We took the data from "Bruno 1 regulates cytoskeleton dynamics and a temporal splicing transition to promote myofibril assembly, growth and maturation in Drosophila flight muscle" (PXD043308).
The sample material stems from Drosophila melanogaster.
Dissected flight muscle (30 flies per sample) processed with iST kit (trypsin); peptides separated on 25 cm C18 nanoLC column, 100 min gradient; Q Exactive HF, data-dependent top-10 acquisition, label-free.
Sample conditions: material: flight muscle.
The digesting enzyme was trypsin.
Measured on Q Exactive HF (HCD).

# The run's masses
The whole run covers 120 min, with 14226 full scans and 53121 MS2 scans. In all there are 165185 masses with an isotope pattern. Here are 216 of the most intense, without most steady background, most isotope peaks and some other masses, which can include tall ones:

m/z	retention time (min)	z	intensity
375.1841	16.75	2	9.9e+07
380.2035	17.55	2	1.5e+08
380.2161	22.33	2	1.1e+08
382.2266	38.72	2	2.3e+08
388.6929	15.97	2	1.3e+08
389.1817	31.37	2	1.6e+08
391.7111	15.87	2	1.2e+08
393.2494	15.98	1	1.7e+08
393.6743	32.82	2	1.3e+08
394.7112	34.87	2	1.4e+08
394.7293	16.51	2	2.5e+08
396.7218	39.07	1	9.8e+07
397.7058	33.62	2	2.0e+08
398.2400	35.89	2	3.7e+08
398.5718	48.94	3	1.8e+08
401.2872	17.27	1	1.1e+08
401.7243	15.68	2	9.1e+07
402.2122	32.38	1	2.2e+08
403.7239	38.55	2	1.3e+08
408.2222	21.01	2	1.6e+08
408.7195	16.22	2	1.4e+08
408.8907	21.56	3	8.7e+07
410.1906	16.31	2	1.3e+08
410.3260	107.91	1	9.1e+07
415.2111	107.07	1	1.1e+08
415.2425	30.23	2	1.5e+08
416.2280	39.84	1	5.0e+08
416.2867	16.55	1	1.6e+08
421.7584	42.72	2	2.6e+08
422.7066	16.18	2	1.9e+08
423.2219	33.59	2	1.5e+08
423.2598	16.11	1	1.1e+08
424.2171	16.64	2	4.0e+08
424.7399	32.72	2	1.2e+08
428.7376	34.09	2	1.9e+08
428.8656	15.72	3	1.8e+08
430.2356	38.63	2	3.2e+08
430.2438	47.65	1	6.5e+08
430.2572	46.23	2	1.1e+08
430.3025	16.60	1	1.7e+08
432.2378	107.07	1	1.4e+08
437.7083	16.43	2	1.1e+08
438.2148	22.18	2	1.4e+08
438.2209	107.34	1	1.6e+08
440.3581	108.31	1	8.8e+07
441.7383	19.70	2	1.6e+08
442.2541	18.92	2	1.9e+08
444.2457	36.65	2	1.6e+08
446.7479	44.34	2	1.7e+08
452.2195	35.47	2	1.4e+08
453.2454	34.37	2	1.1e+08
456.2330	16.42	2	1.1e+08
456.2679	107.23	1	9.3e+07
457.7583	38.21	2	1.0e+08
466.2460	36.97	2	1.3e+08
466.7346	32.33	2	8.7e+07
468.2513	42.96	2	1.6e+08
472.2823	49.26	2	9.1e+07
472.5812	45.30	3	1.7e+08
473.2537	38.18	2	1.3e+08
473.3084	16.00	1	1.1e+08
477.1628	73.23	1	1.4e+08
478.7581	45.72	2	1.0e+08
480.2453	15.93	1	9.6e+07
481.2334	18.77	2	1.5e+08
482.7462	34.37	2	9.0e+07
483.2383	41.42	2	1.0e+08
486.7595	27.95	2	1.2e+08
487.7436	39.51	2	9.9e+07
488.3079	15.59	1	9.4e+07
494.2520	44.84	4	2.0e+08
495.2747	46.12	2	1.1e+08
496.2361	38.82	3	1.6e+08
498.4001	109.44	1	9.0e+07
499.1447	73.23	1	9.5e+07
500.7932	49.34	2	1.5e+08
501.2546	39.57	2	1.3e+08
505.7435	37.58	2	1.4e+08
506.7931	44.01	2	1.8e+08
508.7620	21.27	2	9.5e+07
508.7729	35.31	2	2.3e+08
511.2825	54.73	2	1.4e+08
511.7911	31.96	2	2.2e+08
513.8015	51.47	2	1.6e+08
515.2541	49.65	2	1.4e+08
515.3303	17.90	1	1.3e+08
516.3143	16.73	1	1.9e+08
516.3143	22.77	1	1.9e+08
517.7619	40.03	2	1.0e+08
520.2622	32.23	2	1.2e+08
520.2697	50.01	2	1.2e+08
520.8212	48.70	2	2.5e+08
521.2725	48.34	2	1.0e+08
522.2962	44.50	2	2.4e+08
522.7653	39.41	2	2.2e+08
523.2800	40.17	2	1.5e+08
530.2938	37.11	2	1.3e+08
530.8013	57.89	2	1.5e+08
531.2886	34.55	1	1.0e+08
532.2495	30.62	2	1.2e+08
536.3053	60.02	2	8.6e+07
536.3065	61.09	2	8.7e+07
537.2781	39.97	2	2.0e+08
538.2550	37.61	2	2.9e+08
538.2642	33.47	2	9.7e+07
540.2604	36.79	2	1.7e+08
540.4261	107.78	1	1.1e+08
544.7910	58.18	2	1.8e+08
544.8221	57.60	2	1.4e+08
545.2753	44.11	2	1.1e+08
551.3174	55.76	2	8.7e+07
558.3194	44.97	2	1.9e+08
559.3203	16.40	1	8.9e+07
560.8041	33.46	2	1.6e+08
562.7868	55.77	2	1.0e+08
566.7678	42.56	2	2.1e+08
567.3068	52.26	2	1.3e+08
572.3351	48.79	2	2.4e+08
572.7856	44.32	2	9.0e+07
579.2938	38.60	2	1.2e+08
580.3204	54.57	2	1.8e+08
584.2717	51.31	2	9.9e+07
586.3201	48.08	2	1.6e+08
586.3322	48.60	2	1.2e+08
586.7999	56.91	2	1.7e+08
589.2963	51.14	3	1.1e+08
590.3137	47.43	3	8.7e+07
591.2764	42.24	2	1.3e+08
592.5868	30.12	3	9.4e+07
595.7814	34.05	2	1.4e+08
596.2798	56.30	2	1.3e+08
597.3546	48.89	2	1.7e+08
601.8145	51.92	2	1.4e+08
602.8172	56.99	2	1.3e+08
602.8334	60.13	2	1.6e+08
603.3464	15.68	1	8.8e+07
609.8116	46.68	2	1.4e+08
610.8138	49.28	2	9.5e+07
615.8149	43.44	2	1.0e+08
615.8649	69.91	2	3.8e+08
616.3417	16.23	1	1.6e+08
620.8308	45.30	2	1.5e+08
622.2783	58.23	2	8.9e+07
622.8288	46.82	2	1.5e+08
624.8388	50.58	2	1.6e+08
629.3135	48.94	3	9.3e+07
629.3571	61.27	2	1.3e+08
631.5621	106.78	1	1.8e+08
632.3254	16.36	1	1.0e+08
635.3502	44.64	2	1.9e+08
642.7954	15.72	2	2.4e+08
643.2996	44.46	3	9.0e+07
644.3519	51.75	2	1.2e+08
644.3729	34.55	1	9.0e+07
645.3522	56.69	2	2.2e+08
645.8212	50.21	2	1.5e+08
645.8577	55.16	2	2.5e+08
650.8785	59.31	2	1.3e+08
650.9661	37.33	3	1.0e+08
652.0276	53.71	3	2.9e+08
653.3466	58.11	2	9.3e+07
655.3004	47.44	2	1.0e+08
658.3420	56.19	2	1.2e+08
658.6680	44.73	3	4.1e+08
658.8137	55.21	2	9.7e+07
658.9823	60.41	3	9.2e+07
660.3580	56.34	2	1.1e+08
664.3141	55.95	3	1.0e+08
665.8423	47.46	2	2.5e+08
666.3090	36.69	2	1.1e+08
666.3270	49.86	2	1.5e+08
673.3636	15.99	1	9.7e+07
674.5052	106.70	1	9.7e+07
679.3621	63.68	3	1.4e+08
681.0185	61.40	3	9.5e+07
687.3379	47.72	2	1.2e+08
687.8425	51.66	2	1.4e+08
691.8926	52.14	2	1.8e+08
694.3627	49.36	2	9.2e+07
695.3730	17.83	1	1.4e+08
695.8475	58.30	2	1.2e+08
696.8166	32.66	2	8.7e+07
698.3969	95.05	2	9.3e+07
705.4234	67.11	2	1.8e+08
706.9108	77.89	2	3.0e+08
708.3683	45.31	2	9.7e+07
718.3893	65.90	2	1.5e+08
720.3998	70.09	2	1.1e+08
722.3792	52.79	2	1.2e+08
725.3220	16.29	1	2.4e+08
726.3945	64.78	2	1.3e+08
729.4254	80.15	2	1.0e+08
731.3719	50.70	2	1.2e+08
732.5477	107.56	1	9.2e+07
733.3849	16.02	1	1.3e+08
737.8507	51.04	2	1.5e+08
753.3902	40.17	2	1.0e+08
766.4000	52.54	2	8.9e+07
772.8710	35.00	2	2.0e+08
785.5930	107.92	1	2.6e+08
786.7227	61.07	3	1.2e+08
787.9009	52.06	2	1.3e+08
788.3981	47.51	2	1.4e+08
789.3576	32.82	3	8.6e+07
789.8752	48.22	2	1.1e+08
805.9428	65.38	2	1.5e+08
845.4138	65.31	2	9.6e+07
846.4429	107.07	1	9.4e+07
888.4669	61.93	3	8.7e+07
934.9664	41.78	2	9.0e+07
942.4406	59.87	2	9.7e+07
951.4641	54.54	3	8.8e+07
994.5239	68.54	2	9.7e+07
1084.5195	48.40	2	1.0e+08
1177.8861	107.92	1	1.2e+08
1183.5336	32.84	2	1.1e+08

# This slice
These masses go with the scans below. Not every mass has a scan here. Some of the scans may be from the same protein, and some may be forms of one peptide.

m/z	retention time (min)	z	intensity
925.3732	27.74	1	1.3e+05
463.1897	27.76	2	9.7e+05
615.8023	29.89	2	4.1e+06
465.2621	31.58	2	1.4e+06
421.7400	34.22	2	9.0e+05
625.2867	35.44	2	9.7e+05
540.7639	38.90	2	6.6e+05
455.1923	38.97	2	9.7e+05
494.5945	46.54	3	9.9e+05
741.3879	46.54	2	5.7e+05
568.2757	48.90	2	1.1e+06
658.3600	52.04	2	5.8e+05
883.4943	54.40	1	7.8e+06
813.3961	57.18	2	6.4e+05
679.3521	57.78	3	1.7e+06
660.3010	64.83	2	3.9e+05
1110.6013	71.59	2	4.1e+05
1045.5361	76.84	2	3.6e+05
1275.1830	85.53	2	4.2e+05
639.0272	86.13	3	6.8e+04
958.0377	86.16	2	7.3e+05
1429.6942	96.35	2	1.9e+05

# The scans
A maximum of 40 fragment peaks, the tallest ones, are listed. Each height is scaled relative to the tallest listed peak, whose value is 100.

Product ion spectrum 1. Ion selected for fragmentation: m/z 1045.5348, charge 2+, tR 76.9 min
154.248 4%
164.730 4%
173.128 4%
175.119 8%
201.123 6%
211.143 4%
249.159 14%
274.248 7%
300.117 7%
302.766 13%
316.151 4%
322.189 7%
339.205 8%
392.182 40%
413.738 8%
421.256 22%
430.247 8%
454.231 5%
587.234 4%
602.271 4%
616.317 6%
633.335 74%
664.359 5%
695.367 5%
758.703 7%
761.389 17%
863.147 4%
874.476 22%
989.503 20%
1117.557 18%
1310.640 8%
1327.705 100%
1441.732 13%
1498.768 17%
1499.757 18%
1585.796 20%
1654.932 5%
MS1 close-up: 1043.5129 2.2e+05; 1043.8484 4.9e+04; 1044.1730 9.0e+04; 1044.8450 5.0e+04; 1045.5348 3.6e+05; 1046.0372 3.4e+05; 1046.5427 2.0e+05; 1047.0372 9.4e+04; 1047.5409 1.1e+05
Assigned peaks:
| m/z | ion |
|---|---|
| 1327.71 | y11 |
| 633.34 | y5 |
| 392.18 | b3 |
| 421.26 | y3 |
| 874.48 | y7 |
| 989.50 | y8 |
| 1585.80 | y14 |
| 1117.56 | y9 |
| 761.39 | y6 |
| 1498.77 | y13 |
| 249.16 | a2 |
| 1441.73 | y12 |
| 175.12 | y1 |
| 339.21 | internal-PLQ |
| 322.19 | y2 |
| 201.12 | internal-LS |
| 616.32 | y5-NH3 |
| 664.36 | y11++ |
| 454.23 | internal-PLQD |
| 695.37 | internal-PLQDLQ |
| 211.14 | internal-PL |
| 316.15 | internal-DLS |
| 173.13 | internal-LS-CO |
First choice: YLDLSGNPLQDLQPDVFR (confident, 99%)
Protein: Reduced ocelli, isoform B (rdo, X2J6K6)

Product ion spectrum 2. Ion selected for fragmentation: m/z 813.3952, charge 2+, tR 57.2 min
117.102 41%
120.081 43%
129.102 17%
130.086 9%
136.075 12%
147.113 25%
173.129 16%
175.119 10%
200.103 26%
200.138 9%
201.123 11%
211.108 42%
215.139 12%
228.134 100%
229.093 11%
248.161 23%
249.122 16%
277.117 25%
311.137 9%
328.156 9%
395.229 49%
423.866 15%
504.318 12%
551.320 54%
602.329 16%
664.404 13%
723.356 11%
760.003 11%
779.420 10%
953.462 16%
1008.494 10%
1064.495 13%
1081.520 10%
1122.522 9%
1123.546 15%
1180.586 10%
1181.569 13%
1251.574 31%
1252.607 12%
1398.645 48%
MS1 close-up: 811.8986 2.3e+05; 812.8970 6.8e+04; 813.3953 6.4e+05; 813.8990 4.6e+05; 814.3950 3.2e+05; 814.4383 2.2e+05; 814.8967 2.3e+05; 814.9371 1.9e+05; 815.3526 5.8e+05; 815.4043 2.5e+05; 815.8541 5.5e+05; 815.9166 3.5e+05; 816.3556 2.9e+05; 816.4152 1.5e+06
Assigned peaks:
| m/z | ion |
|---|---|
| 228.13 | b2 |
| 551.32 | y5 |
| 395.23 | y3 |
| 1398.65 | y12 |
| 120.08 | immonium F |
| 211.11 | b2-NH3 |
| 1251.57 | y11 |
| 147.11 | y1 |
| 277.12 | internal-FE |
| 248.16 | y2 |
| 129.10 | y1-H2O |
| 249.12 | internal-FT |
| 664.40 | y6 |
| 229.09 | internal-NN |
| 1008.49 | y9 |
| 779.42 | y7 |
| 130.09 | y1-NH3 |
| 1122.52 | y10 |
| 200.14 | a2 |
First choice: VQFENNDDIGVFTK (confident, 99%)
Protein: Eukaryotic translation initiation factor 6 (eIF6, P56538)

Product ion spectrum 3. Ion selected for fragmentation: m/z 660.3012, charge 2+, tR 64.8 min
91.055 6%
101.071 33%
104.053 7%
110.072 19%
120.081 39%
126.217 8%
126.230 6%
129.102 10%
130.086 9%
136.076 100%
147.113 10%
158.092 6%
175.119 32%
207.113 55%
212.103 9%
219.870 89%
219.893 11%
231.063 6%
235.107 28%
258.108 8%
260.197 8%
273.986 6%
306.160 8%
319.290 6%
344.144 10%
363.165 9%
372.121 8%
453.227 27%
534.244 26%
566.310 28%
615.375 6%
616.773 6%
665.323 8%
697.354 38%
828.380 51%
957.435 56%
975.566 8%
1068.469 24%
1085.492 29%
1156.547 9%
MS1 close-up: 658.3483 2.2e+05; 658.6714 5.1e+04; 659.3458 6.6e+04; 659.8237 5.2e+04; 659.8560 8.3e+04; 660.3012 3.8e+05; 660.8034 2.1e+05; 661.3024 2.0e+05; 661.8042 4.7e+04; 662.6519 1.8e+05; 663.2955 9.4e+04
Assigned peaks:
| m/z | ion |
|---|---|
| 136.08 | immonium Y |
| 957.44 | y7 |
| 207.11 | a2 |
| 828.38 | y6 |
| 120.08 | immonium F |
| 697.35 | y5 |
| 101.07 | immonium Q |
| 175.12 | y1 |
| 1085.49 | y8 |
| 566.31 | y4 |
| 235.11 | b2 |
| 453.23 | y3 |
| 534.24 | y8-H2O++ |
| 1068.47 | y8-NH3 |
| 1156.55 | y9 |
| 363.17 | b3 |
| 258.11 | internal-QE |
| 306.16 | y2 |
| 104.05 | immonium M |
| 158.09 | y1-NH3 |
First choice: YAQEMMLFMR (confident, 99%)
Protein: BcDNA.GH02220 (OXA1L, Q9Y171)

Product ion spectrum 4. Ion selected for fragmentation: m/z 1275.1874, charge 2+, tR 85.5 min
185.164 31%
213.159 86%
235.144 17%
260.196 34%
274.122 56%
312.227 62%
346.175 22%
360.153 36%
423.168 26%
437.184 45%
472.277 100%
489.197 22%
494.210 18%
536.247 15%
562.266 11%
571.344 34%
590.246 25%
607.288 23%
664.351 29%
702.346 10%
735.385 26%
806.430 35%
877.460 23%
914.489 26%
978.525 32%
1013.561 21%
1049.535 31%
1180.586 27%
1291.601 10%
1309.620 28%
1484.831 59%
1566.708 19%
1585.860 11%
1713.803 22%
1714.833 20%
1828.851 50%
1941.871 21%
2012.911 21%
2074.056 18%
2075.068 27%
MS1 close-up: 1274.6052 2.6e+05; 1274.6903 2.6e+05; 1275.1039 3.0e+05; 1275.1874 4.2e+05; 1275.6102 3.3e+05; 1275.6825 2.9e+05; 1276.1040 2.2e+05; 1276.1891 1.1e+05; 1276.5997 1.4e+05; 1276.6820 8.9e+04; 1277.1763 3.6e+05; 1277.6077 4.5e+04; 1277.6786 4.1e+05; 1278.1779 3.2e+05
Assigned peaks:
| m/z | ion |
|---|---|
| 472.28 | y4 |
| 213.16 | b2 |
| 312.23 | b3 |
| 1484.83 | y14 |
| 360.15 | internal-PFD |
| 260.20 | y2 |
| 571.34 | y5 |
| 185.16 | a2 |
| 2075.07 | y19 isotope |
| 590.25 | internal-PFDET |
| 489.20 | internal-PFDE |
| 2074.06 | y19 |
First choice: VIVYPFDETPAGYAELLVVPDLK selected as M+1 (probable, 90%)
Protein: Death resistor Adh domain containing target, isoform C (Drat, Q961L4)

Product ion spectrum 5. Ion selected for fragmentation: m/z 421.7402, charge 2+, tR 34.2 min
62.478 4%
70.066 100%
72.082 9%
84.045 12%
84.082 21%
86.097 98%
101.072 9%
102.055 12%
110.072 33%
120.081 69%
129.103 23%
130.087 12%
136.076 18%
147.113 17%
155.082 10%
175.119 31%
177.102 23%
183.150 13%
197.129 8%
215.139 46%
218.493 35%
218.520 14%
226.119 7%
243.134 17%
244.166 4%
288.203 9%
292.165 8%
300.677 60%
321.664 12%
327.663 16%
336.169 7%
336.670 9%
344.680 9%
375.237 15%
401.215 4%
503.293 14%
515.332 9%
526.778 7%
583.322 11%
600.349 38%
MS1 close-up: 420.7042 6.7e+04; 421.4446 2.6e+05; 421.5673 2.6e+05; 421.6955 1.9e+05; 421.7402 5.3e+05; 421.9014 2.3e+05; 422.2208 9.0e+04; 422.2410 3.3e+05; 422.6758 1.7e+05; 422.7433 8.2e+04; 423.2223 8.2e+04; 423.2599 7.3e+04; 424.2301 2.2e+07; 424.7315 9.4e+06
Assigned peaks:
| m/z | ion |
|---|---|
| 70.07 | immonium P |
| 86.10 | immonium L/I |
| 300.68 | y5++ |
| 215.14 | a2 |
| 600.35 | y5 |
| 175.12 | y1 |
| 243.13 | b2 |
| 375.24 | y3 |
| 503.29 | y4 |
| 102.06 | immonium E |
| 84.05 | immonium E-H2O |
| 583.32 | y5-NH3 |
| 101.07 | immonium Q |
| 288.20 | y2 |
| 292.17 | y5-NH3++ |
| 226.12 | internal-PQ |
First choice: LEPQSIR (confident, 99%)
Protein: Reduced ocelli, isoform B (rdo, X2J6K6)

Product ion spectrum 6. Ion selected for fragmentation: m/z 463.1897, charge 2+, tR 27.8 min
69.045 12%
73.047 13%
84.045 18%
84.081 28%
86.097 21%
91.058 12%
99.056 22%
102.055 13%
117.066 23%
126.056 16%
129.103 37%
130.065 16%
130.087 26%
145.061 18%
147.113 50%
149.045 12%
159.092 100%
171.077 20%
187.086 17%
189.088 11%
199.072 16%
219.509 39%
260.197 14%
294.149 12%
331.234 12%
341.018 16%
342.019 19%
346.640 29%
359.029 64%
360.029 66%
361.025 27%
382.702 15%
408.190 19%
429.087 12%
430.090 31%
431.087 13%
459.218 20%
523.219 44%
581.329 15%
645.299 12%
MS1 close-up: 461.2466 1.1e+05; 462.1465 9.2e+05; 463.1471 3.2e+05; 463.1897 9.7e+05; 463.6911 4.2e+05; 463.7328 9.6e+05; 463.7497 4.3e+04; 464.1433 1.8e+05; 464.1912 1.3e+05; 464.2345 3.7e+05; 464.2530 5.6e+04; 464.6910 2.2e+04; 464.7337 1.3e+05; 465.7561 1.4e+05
Assigned peaks:
| m/z | ion |
|---|---|
| 159.09 | immonium W |
| 147.11 | y1 |
| 523.22 | y4 |
| 129.10 | y1-H2O |
| 346.64 | y5-NH3++ |
| 84.08 | immonium K-NH3 |
| 130.09 | y1-NH3 |
| 459.22 | y4-CH4SO |
| 408.19 | y3 |
| 84.05 | immonium E-H2O |
| 199.07 | b2-H2O |
| 102.06 | a1 |
| 294.15 | y2 |
| 645.30 | y5-CH4SO |
| 189.09 | a2 |
First choice: ESWDNM(ox)K (confident, 99%)
Protein: BcDNA.GH02220 (OXA1L, Q9Y171)

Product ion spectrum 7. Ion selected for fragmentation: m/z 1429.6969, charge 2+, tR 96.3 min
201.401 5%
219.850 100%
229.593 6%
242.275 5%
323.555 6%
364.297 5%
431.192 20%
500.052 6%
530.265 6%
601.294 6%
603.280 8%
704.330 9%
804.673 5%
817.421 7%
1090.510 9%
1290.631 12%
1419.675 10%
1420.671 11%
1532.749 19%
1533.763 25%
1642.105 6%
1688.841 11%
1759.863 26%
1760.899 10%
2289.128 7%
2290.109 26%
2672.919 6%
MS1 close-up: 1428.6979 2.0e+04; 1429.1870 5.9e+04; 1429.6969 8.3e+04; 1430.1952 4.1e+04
Assigned peaks:
| m/z | ion |
|---|---|
| 1759.86 | y17 |
| 1533.76 | y14 isotope |
| 431.19 | internal-PGFE |
| 1532.75 | y14 |
| 1290.63 | y12 |
| 1420.67 | y13 isotope |
| 1688.84 | y16 |
| 1419.68 | y13 |
| 704.33 | y6 |
| 1090.51 | y10 |
| 603.28 | y5 |
| 2289.13 | y22 |
| 817.42 | y7 |
| 601.29 | internal-PGFEVA |
First choice: EGSFFPGFEVAGVIESLGSEITEANNR selected as M+2 (probable, 90%)
Protein: Death resistor Adh domain containing target, isoform C (Drat, Q961L4)

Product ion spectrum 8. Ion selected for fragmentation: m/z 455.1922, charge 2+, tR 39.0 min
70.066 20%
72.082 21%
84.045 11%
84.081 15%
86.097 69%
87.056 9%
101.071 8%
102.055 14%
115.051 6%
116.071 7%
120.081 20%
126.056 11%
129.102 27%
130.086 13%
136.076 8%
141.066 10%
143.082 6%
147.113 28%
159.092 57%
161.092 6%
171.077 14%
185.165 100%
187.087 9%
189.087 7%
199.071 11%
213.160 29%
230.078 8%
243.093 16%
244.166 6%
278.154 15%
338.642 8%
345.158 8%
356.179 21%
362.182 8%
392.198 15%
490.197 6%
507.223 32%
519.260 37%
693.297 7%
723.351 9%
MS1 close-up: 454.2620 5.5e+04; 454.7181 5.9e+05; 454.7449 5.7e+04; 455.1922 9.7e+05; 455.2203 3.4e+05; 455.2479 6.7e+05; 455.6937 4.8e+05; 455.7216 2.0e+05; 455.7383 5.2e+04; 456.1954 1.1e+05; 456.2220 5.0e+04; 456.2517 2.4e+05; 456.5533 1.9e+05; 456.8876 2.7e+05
Compared with scan 6, this peptide measures about 16.00 Da lighter. Shared peaks include that scan's y1. Moved by the same mass: scan 6's y2 to 278.15, y3 to 392.20, y4 to 507.22.
Assigned peaks:
| m/z | ion |
|---|---|
| 159.09 | immonium W |
| 507.22 | y4 |
| 147.11 | y1 |
| 129.10 | y1-H2O |
| 278.15 | y2 |
| 84.08 | immonium K-NH3 |
| 392.20 | y3 |
| 102.06 | a1 |
| 130.09 | y1-NH3 |
| 84.05 | immonium E-H2O |
| 199.07 | b2-H2O |
| 87.06 | immonium N |
| 338.64 | y5-NH3++ |
| 693.30 | y5 |
| 189.09 | a2 |
| 490.20 | y4-NH3 |
First choice: ESWDNMK (confident, 98%)
Protein: BcDNA.GH02220 (OXA1L, Q9Y171)

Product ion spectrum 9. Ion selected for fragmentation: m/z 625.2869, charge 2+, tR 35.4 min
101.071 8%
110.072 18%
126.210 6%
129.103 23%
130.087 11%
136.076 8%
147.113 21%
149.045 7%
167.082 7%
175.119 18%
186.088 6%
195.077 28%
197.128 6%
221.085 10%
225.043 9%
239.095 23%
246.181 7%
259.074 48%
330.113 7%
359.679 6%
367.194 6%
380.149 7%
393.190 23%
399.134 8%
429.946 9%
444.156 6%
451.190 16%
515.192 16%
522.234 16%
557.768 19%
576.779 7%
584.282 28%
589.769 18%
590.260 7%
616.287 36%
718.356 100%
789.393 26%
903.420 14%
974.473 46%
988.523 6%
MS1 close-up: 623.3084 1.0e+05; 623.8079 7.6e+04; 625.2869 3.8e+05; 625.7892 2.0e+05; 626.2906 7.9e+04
Assigned peaks:
| m/z | ion |
|---|---|
| 718.36 | y6 |
| 259.07 | b2-NH3 |
| 974.47 | y9 |
| 616.29 | p-H2O++ |
| 789.39 | y7 |
| 393.19 | y3 |
| 175.12 | y1 |
| 515.19 | b5-NH3 |
| 522.23 | y4 |
| 101.07 | a1 |
| 330.11 | b3-NH3 |
| 444.16 | b4-NH3 |
| 359.68 | y6++ |
| 197.13 | internal-PV |
| 186.09 | internal-AN |
First choice: QM(ox)ANAPVESMR (confident, 99%)
Protein: BcDNA.GH02220 (OXA1L, Q9Y171)

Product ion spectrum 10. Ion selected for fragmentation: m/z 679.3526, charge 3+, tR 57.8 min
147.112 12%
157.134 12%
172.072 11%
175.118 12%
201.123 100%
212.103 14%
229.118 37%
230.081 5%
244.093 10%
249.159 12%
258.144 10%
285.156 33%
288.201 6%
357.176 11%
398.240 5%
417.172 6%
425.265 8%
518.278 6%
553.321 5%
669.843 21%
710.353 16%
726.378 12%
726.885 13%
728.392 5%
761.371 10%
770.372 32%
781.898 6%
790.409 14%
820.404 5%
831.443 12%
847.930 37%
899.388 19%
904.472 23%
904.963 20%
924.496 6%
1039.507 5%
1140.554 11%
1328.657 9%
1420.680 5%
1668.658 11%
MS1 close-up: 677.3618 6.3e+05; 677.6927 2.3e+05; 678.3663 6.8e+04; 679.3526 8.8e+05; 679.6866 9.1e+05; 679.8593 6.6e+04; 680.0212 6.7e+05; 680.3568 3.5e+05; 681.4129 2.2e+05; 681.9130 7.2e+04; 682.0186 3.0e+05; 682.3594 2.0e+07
Assigned peaks:
| m/z | ion |
|---|---|
| 285.16 | b3 |
| 770.37 | y13++ |
| 175.12 | y1 |
| 1140.55 | y9 |
| 172.07 | b2 |
| 761.37 | y13-H2O++ |
| 1328.66 | y11 |
| 425.27 | y3 |
| 924.50 | y7 |
| 288.20 | y2 |
| 1039.51 | y8 |
| 553.32 | y4 |
| 398.24 | b4 |
First choice: NGLLVPNSTTDEELQHLR (confident, 99%)
Protein: Eukaryotic translation initiation factor 6 (eIF6, P56538)

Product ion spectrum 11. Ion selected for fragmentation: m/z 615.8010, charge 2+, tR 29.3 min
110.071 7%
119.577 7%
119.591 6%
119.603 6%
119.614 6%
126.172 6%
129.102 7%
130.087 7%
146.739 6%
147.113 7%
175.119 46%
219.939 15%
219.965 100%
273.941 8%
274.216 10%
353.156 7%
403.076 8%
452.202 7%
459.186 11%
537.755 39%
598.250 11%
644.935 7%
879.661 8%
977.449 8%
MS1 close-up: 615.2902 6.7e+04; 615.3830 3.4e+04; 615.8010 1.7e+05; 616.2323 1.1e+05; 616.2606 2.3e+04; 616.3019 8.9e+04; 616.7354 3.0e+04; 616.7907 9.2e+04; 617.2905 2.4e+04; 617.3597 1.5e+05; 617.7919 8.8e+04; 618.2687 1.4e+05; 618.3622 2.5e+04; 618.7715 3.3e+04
Assigned peaks: no ion series assigned
First choice: not identified

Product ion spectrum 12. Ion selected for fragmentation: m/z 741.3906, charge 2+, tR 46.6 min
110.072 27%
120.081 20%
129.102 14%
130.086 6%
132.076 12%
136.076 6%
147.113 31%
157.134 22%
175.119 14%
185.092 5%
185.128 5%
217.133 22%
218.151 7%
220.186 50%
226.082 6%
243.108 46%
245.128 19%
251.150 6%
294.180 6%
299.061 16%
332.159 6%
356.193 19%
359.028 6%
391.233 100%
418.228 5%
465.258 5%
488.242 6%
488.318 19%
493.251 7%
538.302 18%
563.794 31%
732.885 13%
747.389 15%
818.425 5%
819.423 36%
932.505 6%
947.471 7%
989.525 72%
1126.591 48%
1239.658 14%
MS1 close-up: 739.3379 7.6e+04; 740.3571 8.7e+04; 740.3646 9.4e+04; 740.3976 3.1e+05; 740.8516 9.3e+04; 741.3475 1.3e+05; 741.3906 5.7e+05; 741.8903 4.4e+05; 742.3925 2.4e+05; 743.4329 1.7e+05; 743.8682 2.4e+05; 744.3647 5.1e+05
Assigned peaks:
| m/z | ion |
|---|---|
| 989.53 | y9 |
| 1126.59 | y10 |
| 243.11 | b2 |
| 819.42 | y7 |
| 563.79 | y10++ |
| 110.07 | immonium H |
| 488.32 | y4 |
| 356.19 | b3 |
| 175.12 | y1 |
| 1239.66 | y11 |
| 493.25 | b4 |
| 226.08 | b2-NH3 |
| 251.15 | internal-LH |
| 932.51 | y8 |
| 465.26 | a4 |
First choice: NQLHGISEDTVLR (confident, 99%)
Protein: Reduced ocelli, isoform B (rdo, X2J6K6)

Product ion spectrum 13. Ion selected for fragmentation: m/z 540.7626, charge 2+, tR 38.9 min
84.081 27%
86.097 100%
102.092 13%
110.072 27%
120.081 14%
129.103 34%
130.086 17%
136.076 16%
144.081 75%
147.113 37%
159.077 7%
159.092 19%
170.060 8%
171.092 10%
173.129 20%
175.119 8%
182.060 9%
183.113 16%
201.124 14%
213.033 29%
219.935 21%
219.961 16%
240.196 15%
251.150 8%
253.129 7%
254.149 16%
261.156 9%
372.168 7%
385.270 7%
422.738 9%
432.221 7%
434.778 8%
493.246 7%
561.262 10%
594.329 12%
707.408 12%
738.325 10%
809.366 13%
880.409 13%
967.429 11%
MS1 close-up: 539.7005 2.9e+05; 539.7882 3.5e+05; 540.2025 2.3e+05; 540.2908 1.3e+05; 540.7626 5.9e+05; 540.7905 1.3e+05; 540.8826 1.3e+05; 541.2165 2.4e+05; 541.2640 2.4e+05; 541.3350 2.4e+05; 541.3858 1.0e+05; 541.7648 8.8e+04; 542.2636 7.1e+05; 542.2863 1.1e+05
Assigned peaks:
| m/z | ion |
|---|---|
| 86.10 | immonium L/I |
| 147.11 | y1 |
| 129.10 | y1-H2O |
| 84.08 | immonium K-NH3 |
| 173.13 | a2 |
| 130.09 | y1-NH3 |
| 183.11 | b2-H2O |
| 254.15 | b3-H2O |
| 201.12 | b2 |
| 809.37 | y7 |
| 880.41 | y8 |
| 967.43 | y9 |
| 738.33 | y6 |
| 493.25 | y4 |
First choice: LSAANMNTMK (confident, 99%)
Protein: BcDNA.GH02220 (OXA1L, Q9Y171)

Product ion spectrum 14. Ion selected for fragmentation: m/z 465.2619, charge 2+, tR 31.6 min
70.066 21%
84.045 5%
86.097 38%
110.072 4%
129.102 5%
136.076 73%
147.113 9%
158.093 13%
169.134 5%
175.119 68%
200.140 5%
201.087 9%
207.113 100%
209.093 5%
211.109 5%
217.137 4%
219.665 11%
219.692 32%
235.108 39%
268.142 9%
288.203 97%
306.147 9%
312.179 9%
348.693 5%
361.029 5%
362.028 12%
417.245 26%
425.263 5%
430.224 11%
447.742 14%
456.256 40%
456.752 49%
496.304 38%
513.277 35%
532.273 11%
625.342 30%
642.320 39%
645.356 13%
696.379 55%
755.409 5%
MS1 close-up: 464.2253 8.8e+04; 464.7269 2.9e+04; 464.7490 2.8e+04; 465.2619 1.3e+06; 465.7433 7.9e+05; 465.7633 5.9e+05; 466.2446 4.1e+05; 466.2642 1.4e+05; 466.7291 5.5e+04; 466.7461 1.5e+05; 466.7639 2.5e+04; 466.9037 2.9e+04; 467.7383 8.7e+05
Assigned peaks:
| m/z | ion |
|---|---|
| 288.20 | y2 |
| 175.12 | y1 |
| 456.75 | p-NH3++ |
| 456.26 | p-H2O++ |
| 642.32 | b5 |
| 86.10 | immonium L/I |
| 513.28 | b4 |
| 417.25 | y3 |
| 158.09 | y1-NH3 |
| 645.36 | y5 |
| 532.27 | y4 |
| 268.14 | b2-NH3 |
| 755.41 | b6 |
| 84.05 | immonium E-H2O |
First choice: QRLDEIR (confident, 99%)
Protein: BcDNA.GH02220 (OXA1L, Q9Y171)

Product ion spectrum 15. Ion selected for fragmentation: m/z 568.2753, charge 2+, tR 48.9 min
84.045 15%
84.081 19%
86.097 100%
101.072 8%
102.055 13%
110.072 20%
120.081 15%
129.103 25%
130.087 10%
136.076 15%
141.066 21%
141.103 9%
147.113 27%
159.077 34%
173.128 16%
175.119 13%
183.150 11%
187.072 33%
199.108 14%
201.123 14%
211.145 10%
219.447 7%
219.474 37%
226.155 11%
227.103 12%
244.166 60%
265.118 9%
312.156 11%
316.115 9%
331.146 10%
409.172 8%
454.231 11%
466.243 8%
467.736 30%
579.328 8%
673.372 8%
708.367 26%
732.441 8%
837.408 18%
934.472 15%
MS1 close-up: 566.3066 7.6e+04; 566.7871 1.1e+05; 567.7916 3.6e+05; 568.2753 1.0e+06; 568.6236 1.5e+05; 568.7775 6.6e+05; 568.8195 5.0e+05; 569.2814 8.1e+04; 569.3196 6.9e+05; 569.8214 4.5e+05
Assigned peaks:
| m/z | ion |
|---|---|
| 244.17 | y2 |
| 159.08 | a2 |
| 187.07 | b2 |
| 147.11 | y1 |
| 129.10 | y1-H2O |
| 84.08 | immonium K-NH3 |
| 84.05 | immonium E-H2O |
| 120.08 | immonium F |
| 102.06 | immonium E |
| 226.16 | y2-H2O |
| 130.09 | y1-NH3 |
| 331.15 | internal-MQA |
| 316.12 | b3 |
| 466.24 | y8-H2O++ |
| 673.37 | y6 |
| 101.07 | immonium Q |
First choice: GEEFMQAVPK (confident, 99%)
Protein: BcDNA.GH02220 (OXA1L, Q9Y171)

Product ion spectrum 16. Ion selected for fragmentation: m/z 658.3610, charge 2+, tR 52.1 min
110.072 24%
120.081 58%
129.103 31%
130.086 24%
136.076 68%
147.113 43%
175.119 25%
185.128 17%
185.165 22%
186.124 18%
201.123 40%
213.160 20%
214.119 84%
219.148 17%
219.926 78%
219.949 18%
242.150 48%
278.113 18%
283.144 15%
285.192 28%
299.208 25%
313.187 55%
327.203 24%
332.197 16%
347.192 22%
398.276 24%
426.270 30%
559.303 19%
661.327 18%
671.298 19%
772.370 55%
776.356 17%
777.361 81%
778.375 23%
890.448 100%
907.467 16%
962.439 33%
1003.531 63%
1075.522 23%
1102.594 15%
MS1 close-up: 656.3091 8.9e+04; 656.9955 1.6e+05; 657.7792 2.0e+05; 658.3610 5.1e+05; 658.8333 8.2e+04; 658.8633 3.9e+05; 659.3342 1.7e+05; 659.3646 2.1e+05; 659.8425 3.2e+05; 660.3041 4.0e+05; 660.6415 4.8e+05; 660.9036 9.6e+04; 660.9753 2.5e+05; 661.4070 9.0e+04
Assigned peaks:
| m/z | ion |
|---|---|
| 890.45 | y8 |
| 214.12 | b3 |
| 777.36 | y7 |
| 1003.53 | y9 |
| 313.19 | b4 |
| 147.11 | y1 |
| 129.10 | y1-H2O |
| 426.27 | b5 |
| 285.19 | a4 |
| 398.28 | a5 |
| 130.09 | y1-NH3 |
| 347.19 | y3 |
| 186.12 | a3 |
| 1102.59 | y10 |
First choice: GGVVLISDEVAEK (confident, 99%)
Protein: Death resistor Adh domain containing target, isoform C (Drat, Q961L4)
Probably mixed in: LQIWDTAGQER [z=2] - y1 175.12, b2 242.15, y6 661.33, y7 776.36, y8 962.44, y9 1075.52

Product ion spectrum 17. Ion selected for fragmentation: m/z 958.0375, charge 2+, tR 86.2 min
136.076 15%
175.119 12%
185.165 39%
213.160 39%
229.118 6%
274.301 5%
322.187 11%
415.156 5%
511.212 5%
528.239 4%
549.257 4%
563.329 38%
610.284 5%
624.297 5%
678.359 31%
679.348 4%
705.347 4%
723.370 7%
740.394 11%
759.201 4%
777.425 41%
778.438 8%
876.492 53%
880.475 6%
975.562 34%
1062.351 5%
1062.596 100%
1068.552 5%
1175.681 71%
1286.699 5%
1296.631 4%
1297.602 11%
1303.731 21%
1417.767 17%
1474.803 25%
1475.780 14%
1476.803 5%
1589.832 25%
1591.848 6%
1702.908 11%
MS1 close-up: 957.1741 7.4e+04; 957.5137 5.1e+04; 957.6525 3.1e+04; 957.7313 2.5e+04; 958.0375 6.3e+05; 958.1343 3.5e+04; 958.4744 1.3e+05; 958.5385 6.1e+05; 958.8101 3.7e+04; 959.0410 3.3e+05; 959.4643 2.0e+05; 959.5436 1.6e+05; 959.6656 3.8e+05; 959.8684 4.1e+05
Assigned peaks:
| m/z | ion |
|---|---|
| 1062.60 | y9 |
| 1175.68 | y10 |
| 876.49 | y7 |
| 777.43 | y6 |
| 213.16 | b2 |
| 185.17 | a2 |
| 563.33 | y4 |
| 975.56 | y8 |
| 678.36 | y5 |
| 1589.83 | y14 |
| 1474.80 | y13 |
| 1303.73 | y11 |
| 1417.77 | y12 |
| 175.12 | y1 |
| 1702.91 | y15 |
| 322.19 | y2 |
| 740.39 | b7 |
| 723.37 | b7-NH3 |
| 229.12 | internal-LD |
| 415.16 | internal-DGNQ |
| 1286.70 | y11-NH3 |
First choice: VLLDGNQLSVVVDQLFR (confident, 99%)
Protein: Reduced ocelli, isoform B (rdo, X2J6K6)

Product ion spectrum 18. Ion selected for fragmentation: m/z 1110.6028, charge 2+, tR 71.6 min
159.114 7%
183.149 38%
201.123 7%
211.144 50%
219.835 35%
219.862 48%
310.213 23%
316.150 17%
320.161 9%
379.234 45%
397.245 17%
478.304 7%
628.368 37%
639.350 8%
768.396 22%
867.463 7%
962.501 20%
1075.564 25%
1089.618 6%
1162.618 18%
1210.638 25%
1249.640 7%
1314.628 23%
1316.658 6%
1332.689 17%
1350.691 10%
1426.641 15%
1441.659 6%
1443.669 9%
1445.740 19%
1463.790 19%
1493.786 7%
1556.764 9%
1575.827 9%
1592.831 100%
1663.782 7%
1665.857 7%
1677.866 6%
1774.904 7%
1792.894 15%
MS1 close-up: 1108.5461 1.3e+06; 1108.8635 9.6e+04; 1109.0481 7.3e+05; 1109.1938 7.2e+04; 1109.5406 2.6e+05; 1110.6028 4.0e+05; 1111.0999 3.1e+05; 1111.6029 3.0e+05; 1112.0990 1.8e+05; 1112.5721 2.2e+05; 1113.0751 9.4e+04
Assigned peaks:
| m/z | ion |
|---|---|
| 1592.83 | b14 |
| 628.37 | y6 |
| 310.21 | internal-PLV |
| 962.50 | b8 |
| 1463.79 | b13 |
| 1162.62 | b10 |
| 1332.69 | b12-H2O |
| 397.25 | internal-PLVS |
| 1350.69 | b12 |
| 1575.83 | b14-NH3 |
| 201.12 | a2 |
| 1249.64 | b11 |
First choice: EVQQQLVHLSSTLEPLVSVN (probable, 90%)
Protein: Reduced ocelli, isoform B (rdo, X2J6K6)

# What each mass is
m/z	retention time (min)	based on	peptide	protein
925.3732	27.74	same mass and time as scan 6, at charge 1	ESWDNM(ox)K	OXA1L
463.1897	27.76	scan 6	ESWDNM(ox)K	OXA1L
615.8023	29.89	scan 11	not assigned	-
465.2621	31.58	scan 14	QRLDEIR	OXA1L
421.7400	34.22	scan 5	LEPQSIR	rdo
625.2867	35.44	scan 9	QM(ox)ANAPVESMR	OXA1L
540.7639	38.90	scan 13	LSAANMNTMK	OXA1L
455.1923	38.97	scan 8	ESWDNMK	OXA1L
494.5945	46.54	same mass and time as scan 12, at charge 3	NQLHGISEDTVLR	rdo
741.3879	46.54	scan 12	NQLHGISEDTVLR	rdo
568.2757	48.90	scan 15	GEEFMQAVPK	OXA1L
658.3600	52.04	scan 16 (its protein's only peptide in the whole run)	GGVVLISDEVAEK	Drat (rests on one peptide)
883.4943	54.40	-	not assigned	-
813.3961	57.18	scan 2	VQFENNDDIGVFTK	eIF6
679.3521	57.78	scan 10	NGLLVPNSTTDEELQHLR	eIF6
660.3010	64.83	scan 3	YAQEMMLFMR	OXA1L
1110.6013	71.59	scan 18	EVQQQLVHLSSTLEPLVSVN	rdo
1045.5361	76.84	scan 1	YLDLSGNPLQDLQPDVFR	rdo
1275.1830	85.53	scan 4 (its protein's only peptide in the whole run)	VIVYPFDETPAGYAELLVVPDLK selected as M+1	Drat (rests on one peptide)
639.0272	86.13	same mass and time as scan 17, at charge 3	VLLDGNQLSVVVDQLFR	rdo
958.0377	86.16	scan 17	VLLDGNQLSVVVDQLFR	rdo
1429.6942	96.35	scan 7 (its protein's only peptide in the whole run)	EGSFFPGFEVAGVIESLGSEITEANNR selected as M+2	Drat (rests on one peptide)

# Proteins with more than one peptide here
- Scans 1, 5, 12, 17 and 18: 5 peptides of Reduced ocelli, isoform B (rdo, X2J6K6). These scans cover residues 182-199, 255-271, 313-319, 420-432 and 738-757 of its 757 residues.
- Scans 2 and 10: 2 peptides of Eukaryotic translation initiation factor 6 (eIF6, P56538). These scans cover residues 5-18 and 68-85 of its 245 residues.
- Scans 3, 6, 8, 9, 13, 14 and 15: 6 peptides of BcDNA.GH02220 (OXA1L, Q9Y171). These scans cover residues 79-88, 210-219, 248-258, 298-307, 380-386 and 395-401 of its 441 residues.
- Scans 4, 7 and 16: 3 peptides of Death resistor Adh domain containing target, isoform C (Drat, Q961L4). These scans cover residues 139-165, 173-195 and 346-358 of its 434 residues.